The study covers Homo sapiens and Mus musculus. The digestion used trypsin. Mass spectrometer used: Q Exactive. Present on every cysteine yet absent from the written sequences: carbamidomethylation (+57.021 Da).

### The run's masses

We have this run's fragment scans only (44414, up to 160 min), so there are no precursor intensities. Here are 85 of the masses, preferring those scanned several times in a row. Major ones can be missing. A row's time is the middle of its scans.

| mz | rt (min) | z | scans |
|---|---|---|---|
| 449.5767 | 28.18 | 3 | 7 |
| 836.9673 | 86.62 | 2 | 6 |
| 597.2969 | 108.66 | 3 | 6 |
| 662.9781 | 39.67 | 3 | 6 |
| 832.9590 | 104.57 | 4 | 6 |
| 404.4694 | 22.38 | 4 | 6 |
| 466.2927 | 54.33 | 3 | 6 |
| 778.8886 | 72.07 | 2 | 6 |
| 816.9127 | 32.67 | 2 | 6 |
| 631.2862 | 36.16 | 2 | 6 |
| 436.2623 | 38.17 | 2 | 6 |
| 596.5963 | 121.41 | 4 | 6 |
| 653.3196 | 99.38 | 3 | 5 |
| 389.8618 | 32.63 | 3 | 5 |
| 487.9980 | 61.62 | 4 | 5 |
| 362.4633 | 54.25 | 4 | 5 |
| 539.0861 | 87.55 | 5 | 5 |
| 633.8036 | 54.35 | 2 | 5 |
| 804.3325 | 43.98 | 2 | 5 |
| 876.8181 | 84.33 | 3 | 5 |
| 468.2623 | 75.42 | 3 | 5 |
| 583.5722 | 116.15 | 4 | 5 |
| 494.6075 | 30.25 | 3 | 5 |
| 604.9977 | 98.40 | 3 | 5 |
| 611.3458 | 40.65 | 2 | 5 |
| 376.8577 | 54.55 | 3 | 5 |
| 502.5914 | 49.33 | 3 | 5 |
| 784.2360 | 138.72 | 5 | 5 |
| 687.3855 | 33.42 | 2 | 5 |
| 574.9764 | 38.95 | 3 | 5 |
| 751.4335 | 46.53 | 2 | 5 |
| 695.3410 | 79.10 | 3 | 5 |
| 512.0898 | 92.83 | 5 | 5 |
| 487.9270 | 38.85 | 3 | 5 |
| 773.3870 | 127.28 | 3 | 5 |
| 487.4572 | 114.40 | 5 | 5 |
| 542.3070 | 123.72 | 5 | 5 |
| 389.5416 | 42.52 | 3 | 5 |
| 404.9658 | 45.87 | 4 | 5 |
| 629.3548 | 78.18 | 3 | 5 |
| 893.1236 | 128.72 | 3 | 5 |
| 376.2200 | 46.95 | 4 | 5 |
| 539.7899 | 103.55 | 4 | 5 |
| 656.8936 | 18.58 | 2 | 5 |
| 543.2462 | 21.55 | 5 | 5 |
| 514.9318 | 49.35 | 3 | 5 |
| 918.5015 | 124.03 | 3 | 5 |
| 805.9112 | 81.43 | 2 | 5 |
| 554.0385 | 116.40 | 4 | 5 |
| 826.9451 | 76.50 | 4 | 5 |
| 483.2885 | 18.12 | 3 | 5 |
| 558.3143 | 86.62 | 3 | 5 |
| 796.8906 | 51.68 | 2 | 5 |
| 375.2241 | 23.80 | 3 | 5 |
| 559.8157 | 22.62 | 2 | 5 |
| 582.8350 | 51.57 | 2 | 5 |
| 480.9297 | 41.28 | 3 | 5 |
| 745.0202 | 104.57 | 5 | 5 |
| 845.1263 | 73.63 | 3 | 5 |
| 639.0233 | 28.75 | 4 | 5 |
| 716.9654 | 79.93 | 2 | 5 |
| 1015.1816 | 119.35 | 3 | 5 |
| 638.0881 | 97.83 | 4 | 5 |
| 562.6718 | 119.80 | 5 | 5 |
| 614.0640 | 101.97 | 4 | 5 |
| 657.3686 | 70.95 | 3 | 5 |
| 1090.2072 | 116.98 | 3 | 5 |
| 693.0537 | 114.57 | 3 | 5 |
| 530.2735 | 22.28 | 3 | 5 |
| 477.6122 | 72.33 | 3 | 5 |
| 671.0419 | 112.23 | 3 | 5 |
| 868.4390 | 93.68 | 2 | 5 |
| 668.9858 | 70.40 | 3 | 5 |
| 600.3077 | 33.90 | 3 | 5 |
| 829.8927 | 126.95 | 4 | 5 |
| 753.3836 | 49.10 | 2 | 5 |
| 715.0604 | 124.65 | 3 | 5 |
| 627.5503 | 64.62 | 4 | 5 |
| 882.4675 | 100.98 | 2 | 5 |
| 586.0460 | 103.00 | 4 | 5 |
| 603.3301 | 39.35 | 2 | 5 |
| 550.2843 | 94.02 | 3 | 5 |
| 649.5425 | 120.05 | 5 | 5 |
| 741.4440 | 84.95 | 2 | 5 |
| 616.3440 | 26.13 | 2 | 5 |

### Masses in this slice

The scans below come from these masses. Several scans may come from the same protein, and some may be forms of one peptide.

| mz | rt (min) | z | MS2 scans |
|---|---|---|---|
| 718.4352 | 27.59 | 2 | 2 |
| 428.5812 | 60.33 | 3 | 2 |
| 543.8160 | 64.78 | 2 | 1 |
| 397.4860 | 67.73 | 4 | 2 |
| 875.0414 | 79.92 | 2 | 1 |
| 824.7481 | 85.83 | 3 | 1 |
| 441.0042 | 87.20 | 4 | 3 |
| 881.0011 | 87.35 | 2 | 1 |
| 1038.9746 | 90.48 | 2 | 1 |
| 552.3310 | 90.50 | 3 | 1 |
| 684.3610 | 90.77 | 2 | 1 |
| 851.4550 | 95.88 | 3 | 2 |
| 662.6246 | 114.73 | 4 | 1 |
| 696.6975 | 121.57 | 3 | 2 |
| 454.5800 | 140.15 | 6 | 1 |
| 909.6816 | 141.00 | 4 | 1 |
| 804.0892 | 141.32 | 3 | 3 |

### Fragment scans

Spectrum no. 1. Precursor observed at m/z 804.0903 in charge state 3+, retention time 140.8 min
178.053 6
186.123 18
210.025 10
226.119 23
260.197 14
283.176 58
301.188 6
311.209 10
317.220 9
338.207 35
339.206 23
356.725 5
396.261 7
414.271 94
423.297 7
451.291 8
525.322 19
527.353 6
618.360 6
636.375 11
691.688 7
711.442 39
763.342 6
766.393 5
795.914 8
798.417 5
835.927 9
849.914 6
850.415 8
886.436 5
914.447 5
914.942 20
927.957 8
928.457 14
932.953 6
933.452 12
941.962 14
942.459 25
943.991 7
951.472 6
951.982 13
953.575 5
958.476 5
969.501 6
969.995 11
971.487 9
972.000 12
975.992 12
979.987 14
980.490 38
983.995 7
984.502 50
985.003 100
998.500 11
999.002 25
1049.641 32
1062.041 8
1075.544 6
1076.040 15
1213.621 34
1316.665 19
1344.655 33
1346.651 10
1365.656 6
Annotated peaks: 338.207 is b3-H2O; 711.442 is b6; 766.393 is y18^3; 798.417 is prec-NH3^3; 849.914 is b14^2; 850.415 is y13^2; 914.447 is y14^2; 953.575 is b8; 969.501 is y15-H2O^2; 969.995 is y15-NH3^2; 975.992 is b16-NH3^2; 1075.544 is y17-H2O^2; 1076.040 is y17-NH3^2; 1213.621 is y9
Ranked matches: {"LELVQKELEDTRDEIRHMR": "90%"}
From: Cilia- and flagella-associated protein 263 (Cfap263, Q8C5T8, Mus musculus)

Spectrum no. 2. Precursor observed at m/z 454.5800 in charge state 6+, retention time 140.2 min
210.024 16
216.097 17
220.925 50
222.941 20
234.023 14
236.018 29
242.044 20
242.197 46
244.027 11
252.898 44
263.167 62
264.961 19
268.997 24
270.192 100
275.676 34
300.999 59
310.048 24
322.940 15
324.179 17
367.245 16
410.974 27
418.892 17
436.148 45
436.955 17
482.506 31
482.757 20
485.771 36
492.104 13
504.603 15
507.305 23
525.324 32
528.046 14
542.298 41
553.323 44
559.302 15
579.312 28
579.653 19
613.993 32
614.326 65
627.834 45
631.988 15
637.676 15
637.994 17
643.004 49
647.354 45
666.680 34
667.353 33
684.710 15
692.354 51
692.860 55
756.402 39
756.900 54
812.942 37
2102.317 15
Annotated peaks: 242.197 is a2; 270.192 is b2; 324.179 is y8^3; 367.245 is b3; 418.892 is y10^3; 485.771 is y8^2; 504.603 is y12^3; 525.324 is a4; 542.298 is y13^3; 553.323 is b4; 559.302 is y9^2; 613.993 is y15^3; 614.326 is y15^3 13C; 627.834 is y10^2; 643.004 is y16^3; 666.680 is y17^3; 692.354 is y11^2; 692.860 is y11^2 13C; 756.402 is y12^2; 756.900 is y12^2 13C; 812.942 is y13^2
Ranked matches: {"RIPWTAASSQLKEHFAQFGHVRR": "99%"}
From: SRA stem-loop-interacting RNA-binding protein, mitochondrial (SLIRP, Q9GZT3)

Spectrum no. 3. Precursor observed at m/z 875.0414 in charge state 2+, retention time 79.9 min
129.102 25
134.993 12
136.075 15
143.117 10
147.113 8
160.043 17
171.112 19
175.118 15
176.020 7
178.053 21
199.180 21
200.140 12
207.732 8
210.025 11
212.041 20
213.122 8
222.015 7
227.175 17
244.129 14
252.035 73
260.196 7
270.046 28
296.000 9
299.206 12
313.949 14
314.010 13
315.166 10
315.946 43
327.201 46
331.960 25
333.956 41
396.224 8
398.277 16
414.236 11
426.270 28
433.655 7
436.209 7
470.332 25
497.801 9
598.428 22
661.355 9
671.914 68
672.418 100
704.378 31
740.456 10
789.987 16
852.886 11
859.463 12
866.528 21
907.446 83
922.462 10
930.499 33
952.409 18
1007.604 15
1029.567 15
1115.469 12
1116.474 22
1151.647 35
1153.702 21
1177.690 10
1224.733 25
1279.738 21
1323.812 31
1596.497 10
Annotated peaks: 129.102 is y1-H2O; 143.117 is a2; 147.113 is y1; 171.112 is b2; 260.196 is y2; 299.206 is a4; 327.201 is b4; 398.277 is a5; 426.270 is b5; 470.332 is y4; 598.428 is y5; 740.456 is y15^2; 789.987 is y16^2; 866.528 is prec-NH3^2; 1151.647 is b13; 1153.702 is y11; 1224.733 is y12; 1279.738 is b14; 1323.812 is y13
Ranked matches: {"AVVGVVAGGGRIDKPILK": "99%"}
From: Large ribosomal subunit protein uL2 (RPL8, P62917)

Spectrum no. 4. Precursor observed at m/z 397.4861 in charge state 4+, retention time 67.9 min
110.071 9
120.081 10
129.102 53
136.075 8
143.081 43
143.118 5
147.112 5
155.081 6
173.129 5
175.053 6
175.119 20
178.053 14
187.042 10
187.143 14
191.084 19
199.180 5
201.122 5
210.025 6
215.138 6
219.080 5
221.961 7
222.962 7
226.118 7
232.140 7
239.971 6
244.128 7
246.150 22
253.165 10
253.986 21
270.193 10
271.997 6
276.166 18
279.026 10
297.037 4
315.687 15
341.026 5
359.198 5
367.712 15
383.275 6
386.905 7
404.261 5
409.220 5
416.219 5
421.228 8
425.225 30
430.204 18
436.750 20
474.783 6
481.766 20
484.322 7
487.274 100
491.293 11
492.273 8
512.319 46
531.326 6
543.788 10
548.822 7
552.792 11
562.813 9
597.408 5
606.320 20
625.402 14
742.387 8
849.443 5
Annotated peaks: 175.119 is y1; 246.150 is y4^2; 253.165 is b2-NH3; 270.193 is b2; 276.166 is y2; 359.198 is y6-NH3^2; 367.712 is y6^2; 383.275 is b3; 404.261 is y3; 416.219 is y7-H2O^2; 425.225 is y7^2; 481.766 is y8^2; 484.322 is a4; 491.293 is y4; 512.319 is b4; 548.822 is b9^2; 597.408 is a5; 606.320 is y5; 625.402 is b5; 849.443 is y7
Ranked matches: {"LRLEIIDKDSKTR": "99%"}
From: Mitochondrial disaggregase (CLPB, Q9H078)

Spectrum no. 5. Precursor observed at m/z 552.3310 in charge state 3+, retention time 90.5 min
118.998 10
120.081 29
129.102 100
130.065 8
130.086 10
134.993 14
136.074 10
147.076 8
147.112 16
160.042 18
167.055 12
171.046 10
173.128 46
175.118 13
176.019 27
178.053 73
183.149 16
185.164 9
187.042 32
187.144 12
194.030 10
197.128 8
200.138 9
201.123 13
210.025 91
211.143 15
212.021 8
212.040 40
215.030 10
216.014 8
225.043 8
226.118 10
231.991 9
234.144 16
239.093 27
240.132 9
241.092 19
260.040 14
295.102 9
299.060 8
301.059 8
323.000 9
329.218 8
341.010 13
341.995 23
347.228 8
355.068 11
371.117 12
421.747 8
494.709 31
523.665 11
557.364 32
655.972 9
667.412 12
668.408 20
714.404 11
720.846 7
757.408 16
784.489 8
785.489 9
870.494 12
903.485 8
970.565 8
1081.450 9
Annotated peaks: 129.102 is b2^2; 130.086 is y1-NH3; 147.112 is y1; 234.144 is y2; 329.218 is y3-H2O; 347.228 is y3; 557.364 is y5; 667.412 is y6-H2O; 757.408 is b6; 784.489 is y7; 785.489 is y7 13C; 870.494 is b7
Ranked matches: {"KKELEEIVQPIISK picked at isotope +1": "90%"}
From: Endoplasmic reticulum chaperone BiP (HSPA5, P11021)

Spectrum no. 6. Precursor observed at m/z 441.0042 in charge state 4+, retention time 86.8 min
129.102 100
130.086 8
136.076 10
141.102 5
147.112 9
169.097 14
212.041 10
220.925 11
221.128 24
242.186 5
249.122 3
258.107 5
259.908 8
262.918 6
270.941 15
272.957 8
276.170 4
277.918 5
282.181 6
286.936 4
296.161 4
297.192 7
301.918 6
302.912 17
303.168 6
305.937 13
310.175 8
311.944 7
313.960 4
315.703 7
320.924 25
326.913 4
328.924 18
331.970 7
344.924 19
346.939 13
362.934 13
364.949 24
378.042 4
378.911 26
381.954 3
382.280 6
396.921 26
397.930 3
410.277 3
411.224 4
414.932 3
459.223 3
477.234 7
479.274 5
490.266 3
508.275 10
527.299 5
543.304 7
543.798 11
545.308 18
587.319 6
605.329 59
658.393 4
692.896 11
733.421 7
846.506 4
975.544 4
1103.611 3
Annotated peaks: 129.102 is y1-H2O; 130.086 is y1-NH3; 136.076 is Y immonium; 147.112 is y1; 221.128 is a2; 249.122 is b2; 282.181 is int. PAI; 296.161 is int. PPT; 297.192 is int. KPA; 303.168 is y5^2; 310.175 is y2; 410.277 is int. KPAI; 411.224 is y3; 459.223 is int. PPTY; 479.274 is y8-H2O^2; 490.266 is y4-H2O; 508.275 is y4; 527.299 is b5-H2O; 543.304 is y9-H2O^2; 543.798 is y9-NH3^2; 545.308 is b5; 587.319 is y5-H2O; 605.329 is y5; 658.393 is b6; 692.896 is y12^2; 733.421 is y6; 846.506 is y7; 975.544 is y8; 1103.611 is y9
Ranked matches: {"TFKPAIQELKPPTYK": "99%"}
From: Small ribosomal subunit protein mS22 (MRPS22, P82650)

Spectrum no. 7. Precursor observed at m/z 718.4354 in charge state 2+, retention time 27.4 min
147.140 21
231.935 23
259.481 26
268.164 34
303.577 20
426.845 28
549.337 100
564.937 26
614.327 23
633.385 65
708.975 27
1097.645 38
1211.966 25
Annotated peaks: no assignments
Ranked matches: none found

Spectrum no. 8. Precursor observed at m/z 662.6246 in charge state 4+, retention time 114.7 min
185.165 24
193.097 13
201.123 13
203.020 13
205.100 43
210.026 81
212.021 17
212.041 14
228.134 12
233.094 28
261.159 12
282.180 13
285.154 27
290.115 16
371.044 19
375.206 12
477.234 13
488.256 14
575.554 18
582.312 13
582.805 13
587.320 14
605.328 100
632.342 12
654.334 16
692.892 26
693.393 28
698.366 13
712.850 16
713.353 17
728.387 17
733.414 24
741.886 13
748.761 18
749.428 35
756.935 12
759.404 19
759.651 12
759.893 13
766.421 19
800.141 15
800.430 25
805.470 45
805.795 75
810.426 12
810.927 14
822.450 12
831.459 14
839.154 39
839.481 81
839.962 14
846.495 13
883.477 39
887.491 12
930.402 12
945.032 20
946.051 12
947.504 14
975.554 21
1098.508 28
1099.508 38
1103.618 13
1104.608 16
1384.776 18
Annotated peaks: 205.100 is a2; 233.094 is b2; 282.180 is int. PAI; 285.154 is int. GLN; 290.115 is b3; 587.320 is y5-H2O; 605.328 is y5; 692.892 is y12^2; 693.393 is y12^2 13C; 733.414 is y6; 748.761 is y19^3; 756.935 is y13^2; 805.470 is y21^3; 839.154 is y22^3; 846.495 is y7; 945.032 is y16^2; 975.554 is y8; 1103.618 is y9; 1384.776 is y12
Ranked matches: {"MTGLNLQKTFKPAIQELKPPTYK picked at isotope +1": "95%"}
From: Small ribosomal subunit protein mS22 (MRPS22, P82650)

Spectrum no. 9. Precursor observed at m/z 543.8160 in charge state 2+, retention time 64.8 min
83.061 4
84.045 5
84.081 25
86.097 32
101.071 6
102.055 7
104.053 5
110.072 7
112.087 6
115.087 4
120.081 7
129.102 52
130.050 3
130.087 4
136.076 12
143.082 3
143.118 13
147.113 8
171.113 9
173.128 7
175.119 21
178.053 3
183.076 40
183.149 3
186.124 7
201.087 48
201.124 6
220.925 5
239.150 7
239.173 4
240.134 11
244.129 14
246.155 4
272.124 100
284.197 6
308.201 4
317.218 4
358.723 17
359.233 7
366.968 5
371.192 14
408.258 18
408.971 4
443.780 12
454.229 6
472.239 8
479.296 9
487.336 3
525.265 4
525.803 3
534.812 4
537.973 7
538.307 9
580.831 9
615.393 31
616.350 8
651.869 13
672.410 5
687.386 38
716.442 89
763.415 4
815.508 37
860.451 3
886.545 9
Annotated peaks: 84.081 is K-NH3 immonium; 86.097 is L/I immonium; 102.055 is a1; 112.087 is R-NH3 immonium; 115.087 is int. AA-CO; 130.050 is b1; 143.082 is int. AA; 143.118 is int. AV-CO; 171.113 is int. AV; 173.128 is int. VT-CO; 175.119 is y1; 183.076 is b2-H2O; 186.124 is int. GK; 201.087 is b2; 201.124 is int. VT; 244.129 is a3; 246.155 is y2; 272.124 is b3; 308.201 is y6^2; 358.723 is y7^2; 371.192 is b4; 408.258 is y8^2; 443.780 is y9^2; 454.229 is b5-H2O; 472.239 is b5; 479.296 is y10^2; 487.336 is y4; 525.265 is b6-H2O; 534.812 is prec-H2O^2; 615.393 is y6; 716.442 is y7; 815.508 is y8; 886.545 is y9
Ranked matches: {"[+42.0106]-SAAVTAGKLAR": "99%"}
From: Serine/threonine-protein kinase PLK1 (PLK1, P53350)

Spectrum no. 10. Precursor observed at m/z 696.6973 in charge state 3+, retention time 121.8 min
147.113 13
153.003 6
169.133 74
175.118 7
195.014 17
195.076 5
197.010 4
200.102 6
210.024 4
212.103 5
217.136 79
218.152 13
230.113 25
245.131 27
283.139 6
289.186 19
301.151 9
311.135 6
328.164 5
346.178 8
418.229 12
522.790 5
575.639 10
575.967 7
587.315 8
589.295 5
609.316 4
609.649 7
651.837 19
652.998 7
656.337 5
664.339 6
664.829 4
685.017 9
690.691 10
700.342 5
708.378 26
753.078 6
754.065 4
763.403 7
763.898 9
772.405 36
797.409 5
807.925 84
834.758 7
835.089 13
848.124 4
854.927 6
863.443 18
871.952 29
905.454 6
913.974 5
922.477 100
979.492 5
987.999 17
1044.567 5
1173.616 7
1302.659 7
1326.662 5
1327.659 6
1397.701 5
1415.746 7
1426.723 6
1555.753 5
Annotated peaks: 147.113 is y1; 200.102 is int. QA; 212.103 is int. TQ-H2O; 217.136 is a2; 218.152 is y2; 230.113 is int. TQ; 245.131 is b2; 283.139 is int. TQA-H2O; 289.186 is y3; 301.151 is int. TQA; 328.164 is b3-H2O; 346.178 is b3; 418.229 is y4; 522.790 is y10^2; 587.315 is y11^2; 651.837 is y12^2; 690.691 is prec-H2O^3; 708.378 is y13^2; 763.403 is y14-H2O^2; 763.898 is y14-NH3^2; 772.405 is y14^2; 807.925 is y15^2; 863.443 is y16-NH3^2; 871.952 is y16^2; 913.974 is y17-NH3^2; 922.477 is y17^2; 979.492 is y18-NH3^2; 987.999 is y18^2; 1044.567 is y10; 1173.616 is y11; 1302.659 is y12; 1415.746 is y13
Ranked matches: {"LMTQAQLEEATRQAVEAAK": "99%"}
From: Small ribosomal subunit protein mS22 (MRPS22, P82650)

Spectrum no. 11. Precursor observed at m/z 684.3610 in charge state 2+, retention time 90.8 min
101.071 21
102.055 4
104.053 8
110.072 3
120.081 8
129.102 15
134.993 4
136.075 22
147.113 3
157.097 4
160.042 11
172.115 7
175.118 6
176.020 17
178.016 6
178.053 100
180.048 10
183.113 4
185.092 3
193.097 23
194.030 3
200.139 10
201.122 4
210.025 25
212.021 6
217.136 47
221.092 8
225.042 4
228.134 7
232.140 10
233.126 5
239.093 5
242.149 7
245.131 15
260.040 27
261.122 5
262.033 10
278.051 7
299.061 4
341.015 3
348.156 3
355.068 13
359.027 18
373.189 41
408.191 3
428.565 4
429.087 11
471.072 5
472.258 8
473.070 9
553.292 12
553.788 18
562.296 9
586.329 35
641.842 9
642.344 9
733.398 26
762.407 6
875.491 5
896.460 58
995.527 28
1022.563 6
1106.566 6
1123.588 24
Annotated peaks: 101.071 is Q immonium; 102.055 is E immonium; 104.053 is M immonium; 120.081 is F immonium; 136.075 is Y immonium; 175.118 is y1; 200.139 is int. QV-CO; 217.136 is a2; 228.134 is int. QV; 232.140 is y2; 242.149 is int. IQ; 245.131 is b2; 373.189 is b3; 408.191 is int. YFP; 472.258 is b4; 553.292 is y9-H2O^2; 553.788 is y9-NH3^2; 562.296 is y9^2; 586.329 is y5; 733.398 is y6; 896.460 is y7; 995.527 is y8; 1106.566 is y9-NH3; 1123.588 is y9
Ranked matches: {"MIQVYFPKEGR": "99%"}
From: Small ribosomal subunit protein mS22 (MRPS22, P82650)

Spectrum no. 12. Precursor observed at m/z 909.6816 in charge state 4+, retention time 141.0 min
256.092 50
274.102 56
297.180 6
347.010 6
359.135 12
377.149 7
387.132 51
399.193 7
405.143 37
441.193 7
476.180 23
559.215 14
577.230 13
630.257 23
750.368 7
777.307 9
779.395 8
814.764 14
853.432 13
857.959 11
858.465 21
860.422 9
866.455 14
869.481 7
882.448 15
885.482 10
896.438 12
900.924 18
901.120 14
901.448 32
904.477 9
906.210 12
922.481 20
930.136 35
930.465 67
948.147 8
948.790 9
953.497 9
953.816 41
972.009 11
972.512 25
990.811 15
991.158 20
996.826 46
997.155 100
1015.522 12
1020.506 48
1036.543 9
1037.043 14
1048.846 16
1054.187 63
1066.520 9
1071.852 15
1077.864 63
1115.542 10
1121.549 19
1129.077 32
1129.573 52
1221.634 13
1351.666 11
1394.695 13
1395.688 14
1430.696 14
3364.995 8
Annotated peaks: 256.092 is b3-H2O; 274.102 is b3; 377.149 is a4; 387.132 is b4-H2O; 405.143 is b4; 476.180 is b5; 559.215 is b6-H2O; 577.230 is b6; 630.257 is b7-H2O; 777.307 is b8; 814.764 is y21^3; 857.959 is y14^2; 858.465 is y14^2 13C; 901.120 is y24^3; 901.448 is y24^3 13C; 922.481 is y15^2; 930.136 is y25^3; 930.465 is y25^3 13C; 953.816 is y26^3; 972.009 is y16^2; 996.826 is y27^3; 997.155 is y27^3 13C; 1020.506 is y28^3; 1036.543 is y17^2; 1037.043 is y17^2 13C; 1054.187 is y29^3; 1077.864 is y30^3; 1121.549 is y31^3; 1129.077 is y19^2; 1129.573 is y19^2 13C; 1221.634 is y21^2; 1394.695 is y25^2
Ranked matches: {"[+42.0106]-SGSMATAEASGSDGKGQEVETSVTYYRLEEVAKR": "90%"}
From: Cytochrome b5 type B (CYB5B, O43169)

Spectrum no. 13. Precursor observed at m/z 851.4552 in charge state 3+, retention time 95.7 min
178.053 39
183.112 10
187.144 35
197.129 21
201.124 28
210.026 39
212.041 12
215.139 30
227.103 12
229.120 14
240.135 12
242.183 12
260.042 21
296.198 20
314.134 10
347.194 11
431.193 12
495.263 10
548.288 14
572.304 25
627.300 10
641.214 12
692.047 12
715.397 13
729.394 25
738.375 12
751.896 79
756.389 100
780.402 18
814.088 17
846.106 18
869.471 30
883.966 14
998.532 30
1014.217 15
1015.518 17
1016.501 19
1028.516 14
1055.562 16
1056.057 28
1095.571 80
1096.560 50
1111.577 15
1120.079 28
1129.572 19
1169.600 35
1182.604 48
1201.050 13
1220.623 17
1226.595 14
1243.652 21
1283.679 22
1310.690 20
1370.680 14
Annotated peaks: 183.112 is int. TV-H2O; 187.144 is a2; 197.129 is b2-H2O; 201.124 is int. TV; 215.139 is b2; 227.103 is int. PE; 229.120 is y4-H2O^2; 296.198 is b3-H2O; 314.134 is int. SPE; 347.194 is y3; 548.288 is y10^2; 572.304 is y5; 627.300 is b6-H2O; 729.394 is b13^2; 738.375 is y7-H2O; 756.389 is y7; 869.471 is y8; 998.532 is y9; 1016.501 is b9; 1055.562 is y19^2; 1056.057 is y19^2 13C; 1095.571 is y10; 1111.577 is b10-H2O; 1120.079 is y20^2; 1129.572 is b10; 1169.600 is y21^2; 1182.604 is y11; 1310.690 is y12
Ranked matches: {"ITVEDSDKQLLKSPELPSPQAEK": "99%"}
From: Mitochondrial disaggregase (CLPB, Q9H078)

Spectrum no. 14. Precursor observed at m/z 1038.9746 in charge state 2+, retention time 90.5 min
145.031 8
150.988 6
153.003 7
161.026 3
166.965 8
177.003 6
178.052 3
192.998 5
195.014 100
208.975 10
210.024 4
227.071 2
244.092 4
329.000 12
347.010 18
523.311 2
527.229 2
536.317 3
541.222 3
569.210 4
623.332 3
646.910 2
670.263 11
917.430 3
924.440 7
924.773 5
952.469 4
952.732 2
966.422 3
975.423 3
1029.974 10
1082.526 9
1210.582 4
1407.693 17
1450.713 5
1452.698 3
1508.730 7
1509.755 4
Annotated peaks: 244.092 is b2; 569.210 is b5; 670.263 is b6; 917.430 is y16^2; 1029.974 is prec-H2O^2; 1082.526 is y9; 1407.693 is y12; 1508.730 is y13
Ranked matches: {"NEMGHTPLDYAREGEVMK": "60%", "something else": "40%"}
From: Mitochondrial disaggregase (CLPB, Q9H078), if the peptide is right

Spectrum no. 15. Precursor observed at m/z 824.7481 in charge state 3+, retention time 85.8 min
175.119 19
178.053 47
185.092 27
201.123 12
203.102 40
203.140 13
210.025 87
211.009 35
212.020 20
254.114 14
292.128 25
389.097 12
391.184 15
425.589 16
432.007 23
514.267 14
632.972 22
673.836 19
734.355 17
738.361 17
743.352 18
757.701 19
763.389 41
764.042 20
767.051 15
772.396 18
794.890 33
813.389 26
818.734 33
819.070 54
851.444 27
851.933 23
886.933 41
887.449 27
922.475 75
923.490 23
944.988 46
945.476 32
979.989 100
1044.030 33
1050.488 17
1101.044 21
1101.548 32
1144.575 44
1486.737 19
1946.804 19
Annotated peaks: 175.119 is y1; 185.092 is b2; 254.114 is b3-H2O; 514.267 is b5; 673.836 is y12^2; 738.361 is y13^2; 763.389 is y21^3; 794.890 is y14^2; 818.734 is prec-H2O^3; 819.070 is prec-NH3^3; 851.444 is y15^2; 922.475 is y17^2; 979.989 is y18^2; 1044.030 is y19^2; 1101.044 is y20^2; 1101.548 is y20^2 13C; 1144.575 is y21^2
Ranked matches: {"SPSNKDAALLEAARANNMQEVSR": "90%"}
From: Mitochondrial disaggregase (CLPB, Q9H078)

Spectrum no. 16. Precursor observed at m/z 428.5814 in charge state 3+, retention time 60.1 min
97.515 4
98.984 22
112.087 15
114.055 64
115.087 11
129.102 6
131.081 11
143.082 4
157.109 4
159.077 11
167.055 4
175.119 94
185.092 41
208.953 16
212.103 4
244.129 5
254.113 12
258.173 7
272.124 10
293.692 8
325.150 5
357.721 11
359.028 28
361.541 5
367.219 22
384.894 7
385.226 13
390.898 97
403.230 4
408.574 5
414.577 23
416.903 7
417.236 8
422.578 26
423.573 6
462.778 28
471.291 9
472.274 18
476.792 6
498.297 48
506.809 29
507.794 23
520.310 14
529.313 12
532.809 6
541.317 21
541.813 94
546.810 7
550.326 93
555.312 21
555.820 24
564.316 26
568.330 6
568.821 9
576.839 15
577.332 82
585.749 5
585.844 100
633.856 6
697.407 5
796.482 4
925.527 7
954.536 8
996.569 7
Annotated peaks: 112.087 is R-NH3 immonium; 114.055 is b1; 115.087 is int. AA-CO; 131.081 is int. AS-CO; 143.082 is int. AA; 157.109 is y1-H2O; 159.077 is int. AS; 175.119 is y1; 185.092 is b2; 244.129 is a3; 254.113 is b3-H2O; 258.173 is y4^2; 272.124 is b3; 293.692 is y5^2; 325.150 is b4-H2O; 357.721 is y7^2; 367.219 is y11^3; 390.898 is y12^3; 422.578 is prec-H2O^3; 462.778 is y9-NH3^2; 471.291 is y9^2; 498.297 is y10-NH3^2; 506.809 is y10^2; 541.317 is y11-H2O^2; 541.813 is y11-NH3^2; 550.326 is y11^2; 555.312 is b12^2; 576.839 is y12-H2O^2; 577.332 is y12-NH3^2; 585.844 is y12^2; 697.407 is y7-NH3
Ranked matches: {"[+42.0106]-AASAARGAAALRR": "99%"}
From: SRA stem-loop-interacting RNA-binding protein, mitochondrial (SLIRP, Q9GZT3)

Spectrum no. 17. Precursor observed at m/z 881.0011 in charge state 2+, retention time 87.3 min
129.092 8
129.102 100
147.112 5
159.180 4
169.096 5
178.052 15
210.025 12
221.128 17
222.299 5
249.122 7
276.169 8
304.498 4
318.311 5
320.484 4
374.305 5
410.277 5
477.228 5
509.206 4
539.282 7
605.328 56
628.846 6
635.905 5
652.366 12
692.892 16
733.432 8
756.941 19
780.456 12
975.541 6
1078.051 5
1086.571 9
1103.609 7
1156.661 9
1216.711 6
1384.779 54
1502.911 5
Same neutral mass as scan 6, in a different charge state. Recurring here: that scan's b2, y1, y5, y6, y8, y9 and y12^2.
Annotated peaks: 129.102 is y1-H2O; 147.112 is y1; 169.096 is int. PA; 221.128 is a2; 249.122 is b2; 276.169 is int. FK; 410.277 is int. KPAI; 539.282 is int. PAIQE; 605.328 is y5; 652.366 is int. PAIQEL; 692.892 is y12^2; 733.432 is y6; 756.941 is y13^2; 975.541 is y8; 1086.571 is y9-NH3; 1103.609 is y9; 1156.661 is b10; 1384.779 is y12
Ranked matches: {"TFKPAIQELKPPTYK": "99%"}
From: Small ribosomal subunit protein mS22 (MRPS22, P82650)

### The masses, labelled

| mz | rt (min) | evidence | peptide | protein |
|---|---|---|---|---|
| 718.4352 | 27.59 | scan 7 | not assigned | - |
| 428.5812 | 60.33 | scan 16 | [+42.0106]-AASAARGAAALRR | SLIRP |
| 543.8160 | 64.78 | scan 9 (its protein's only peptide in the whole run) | [+42.0106]-SAAVTAGKLAR | PLK1 (rests on one peptide) |
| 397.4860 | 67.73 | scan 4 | LRLEIIDKDSKTR | CLPB |
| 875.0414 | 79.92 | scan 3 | AVVGVVAGGGRIDKPILK | RPL8 |
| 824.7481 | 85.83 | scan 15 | SPSNKDAALLEAARANNMQEVSR | CLPB |
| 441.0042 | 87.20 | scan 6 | TFKPAIQELKPPTYK | MRPS22 |
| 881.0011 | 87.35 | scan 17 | TFKPAIQELKPPTYK | MRPS22 |
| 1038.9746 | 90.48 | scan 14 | NEMGHTPLDYAREGEVMK (uncertain) | CLPB, if the peptide is right |
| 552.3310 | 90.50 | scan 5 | KKELEEIVQPIISK picked at isotope +1 | HSPA5 |
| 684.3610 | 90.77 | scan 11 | MIQVYFPKEGR | MRPS22 |
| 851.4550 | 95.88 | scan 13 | ITVEDSDKQLLKSPELPSPQAEK | CLPB |
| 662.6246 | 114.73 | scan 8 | MTGLNLQKTFKPAIQELKPPTYK picked at isotope +1 | MRPS22 |
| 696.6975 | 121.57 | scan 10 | LMTQAQLEEATRQAVEAAK | MRPS22 |
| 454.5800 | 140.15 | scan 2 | RIPWTAASSQLKEHFAQFGHVRR | SLIRP |
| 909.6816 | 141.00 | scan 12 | [+42.0106]-SGSMATAEASGSDGKGQEVETSVTYYRLEEVAKR | CYB5B |
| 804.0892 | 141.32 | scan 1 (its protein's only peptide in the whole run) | LELVQKELEDTRDEIRHMR | Cfap263 (rests on one peptide) |

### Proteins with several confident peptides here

- Scans 2 and 16: 2 peptides of SRA stem-loop-interacting RNA-binding protein, mitochondrial (SLIRP, Q9GZT3). These scans cover residues 2-14 and 25-47 of its 109 residues.
- Scans 4, 13 and 15: 3 peptides of Mitochondrial disaggregase (CLPB, Q9H078). These scans cover residues 130-152, 651-673 and 678-690 of its 707 residues. Scan 14 may belong here too.
- Scans 6, 8, 10, 11 and 17: 4 peptides of Small ribosomal subunit protein mS22 (MRPS22, P82650). These scans cover residues 82-123 and 192-202 of its 360 residues.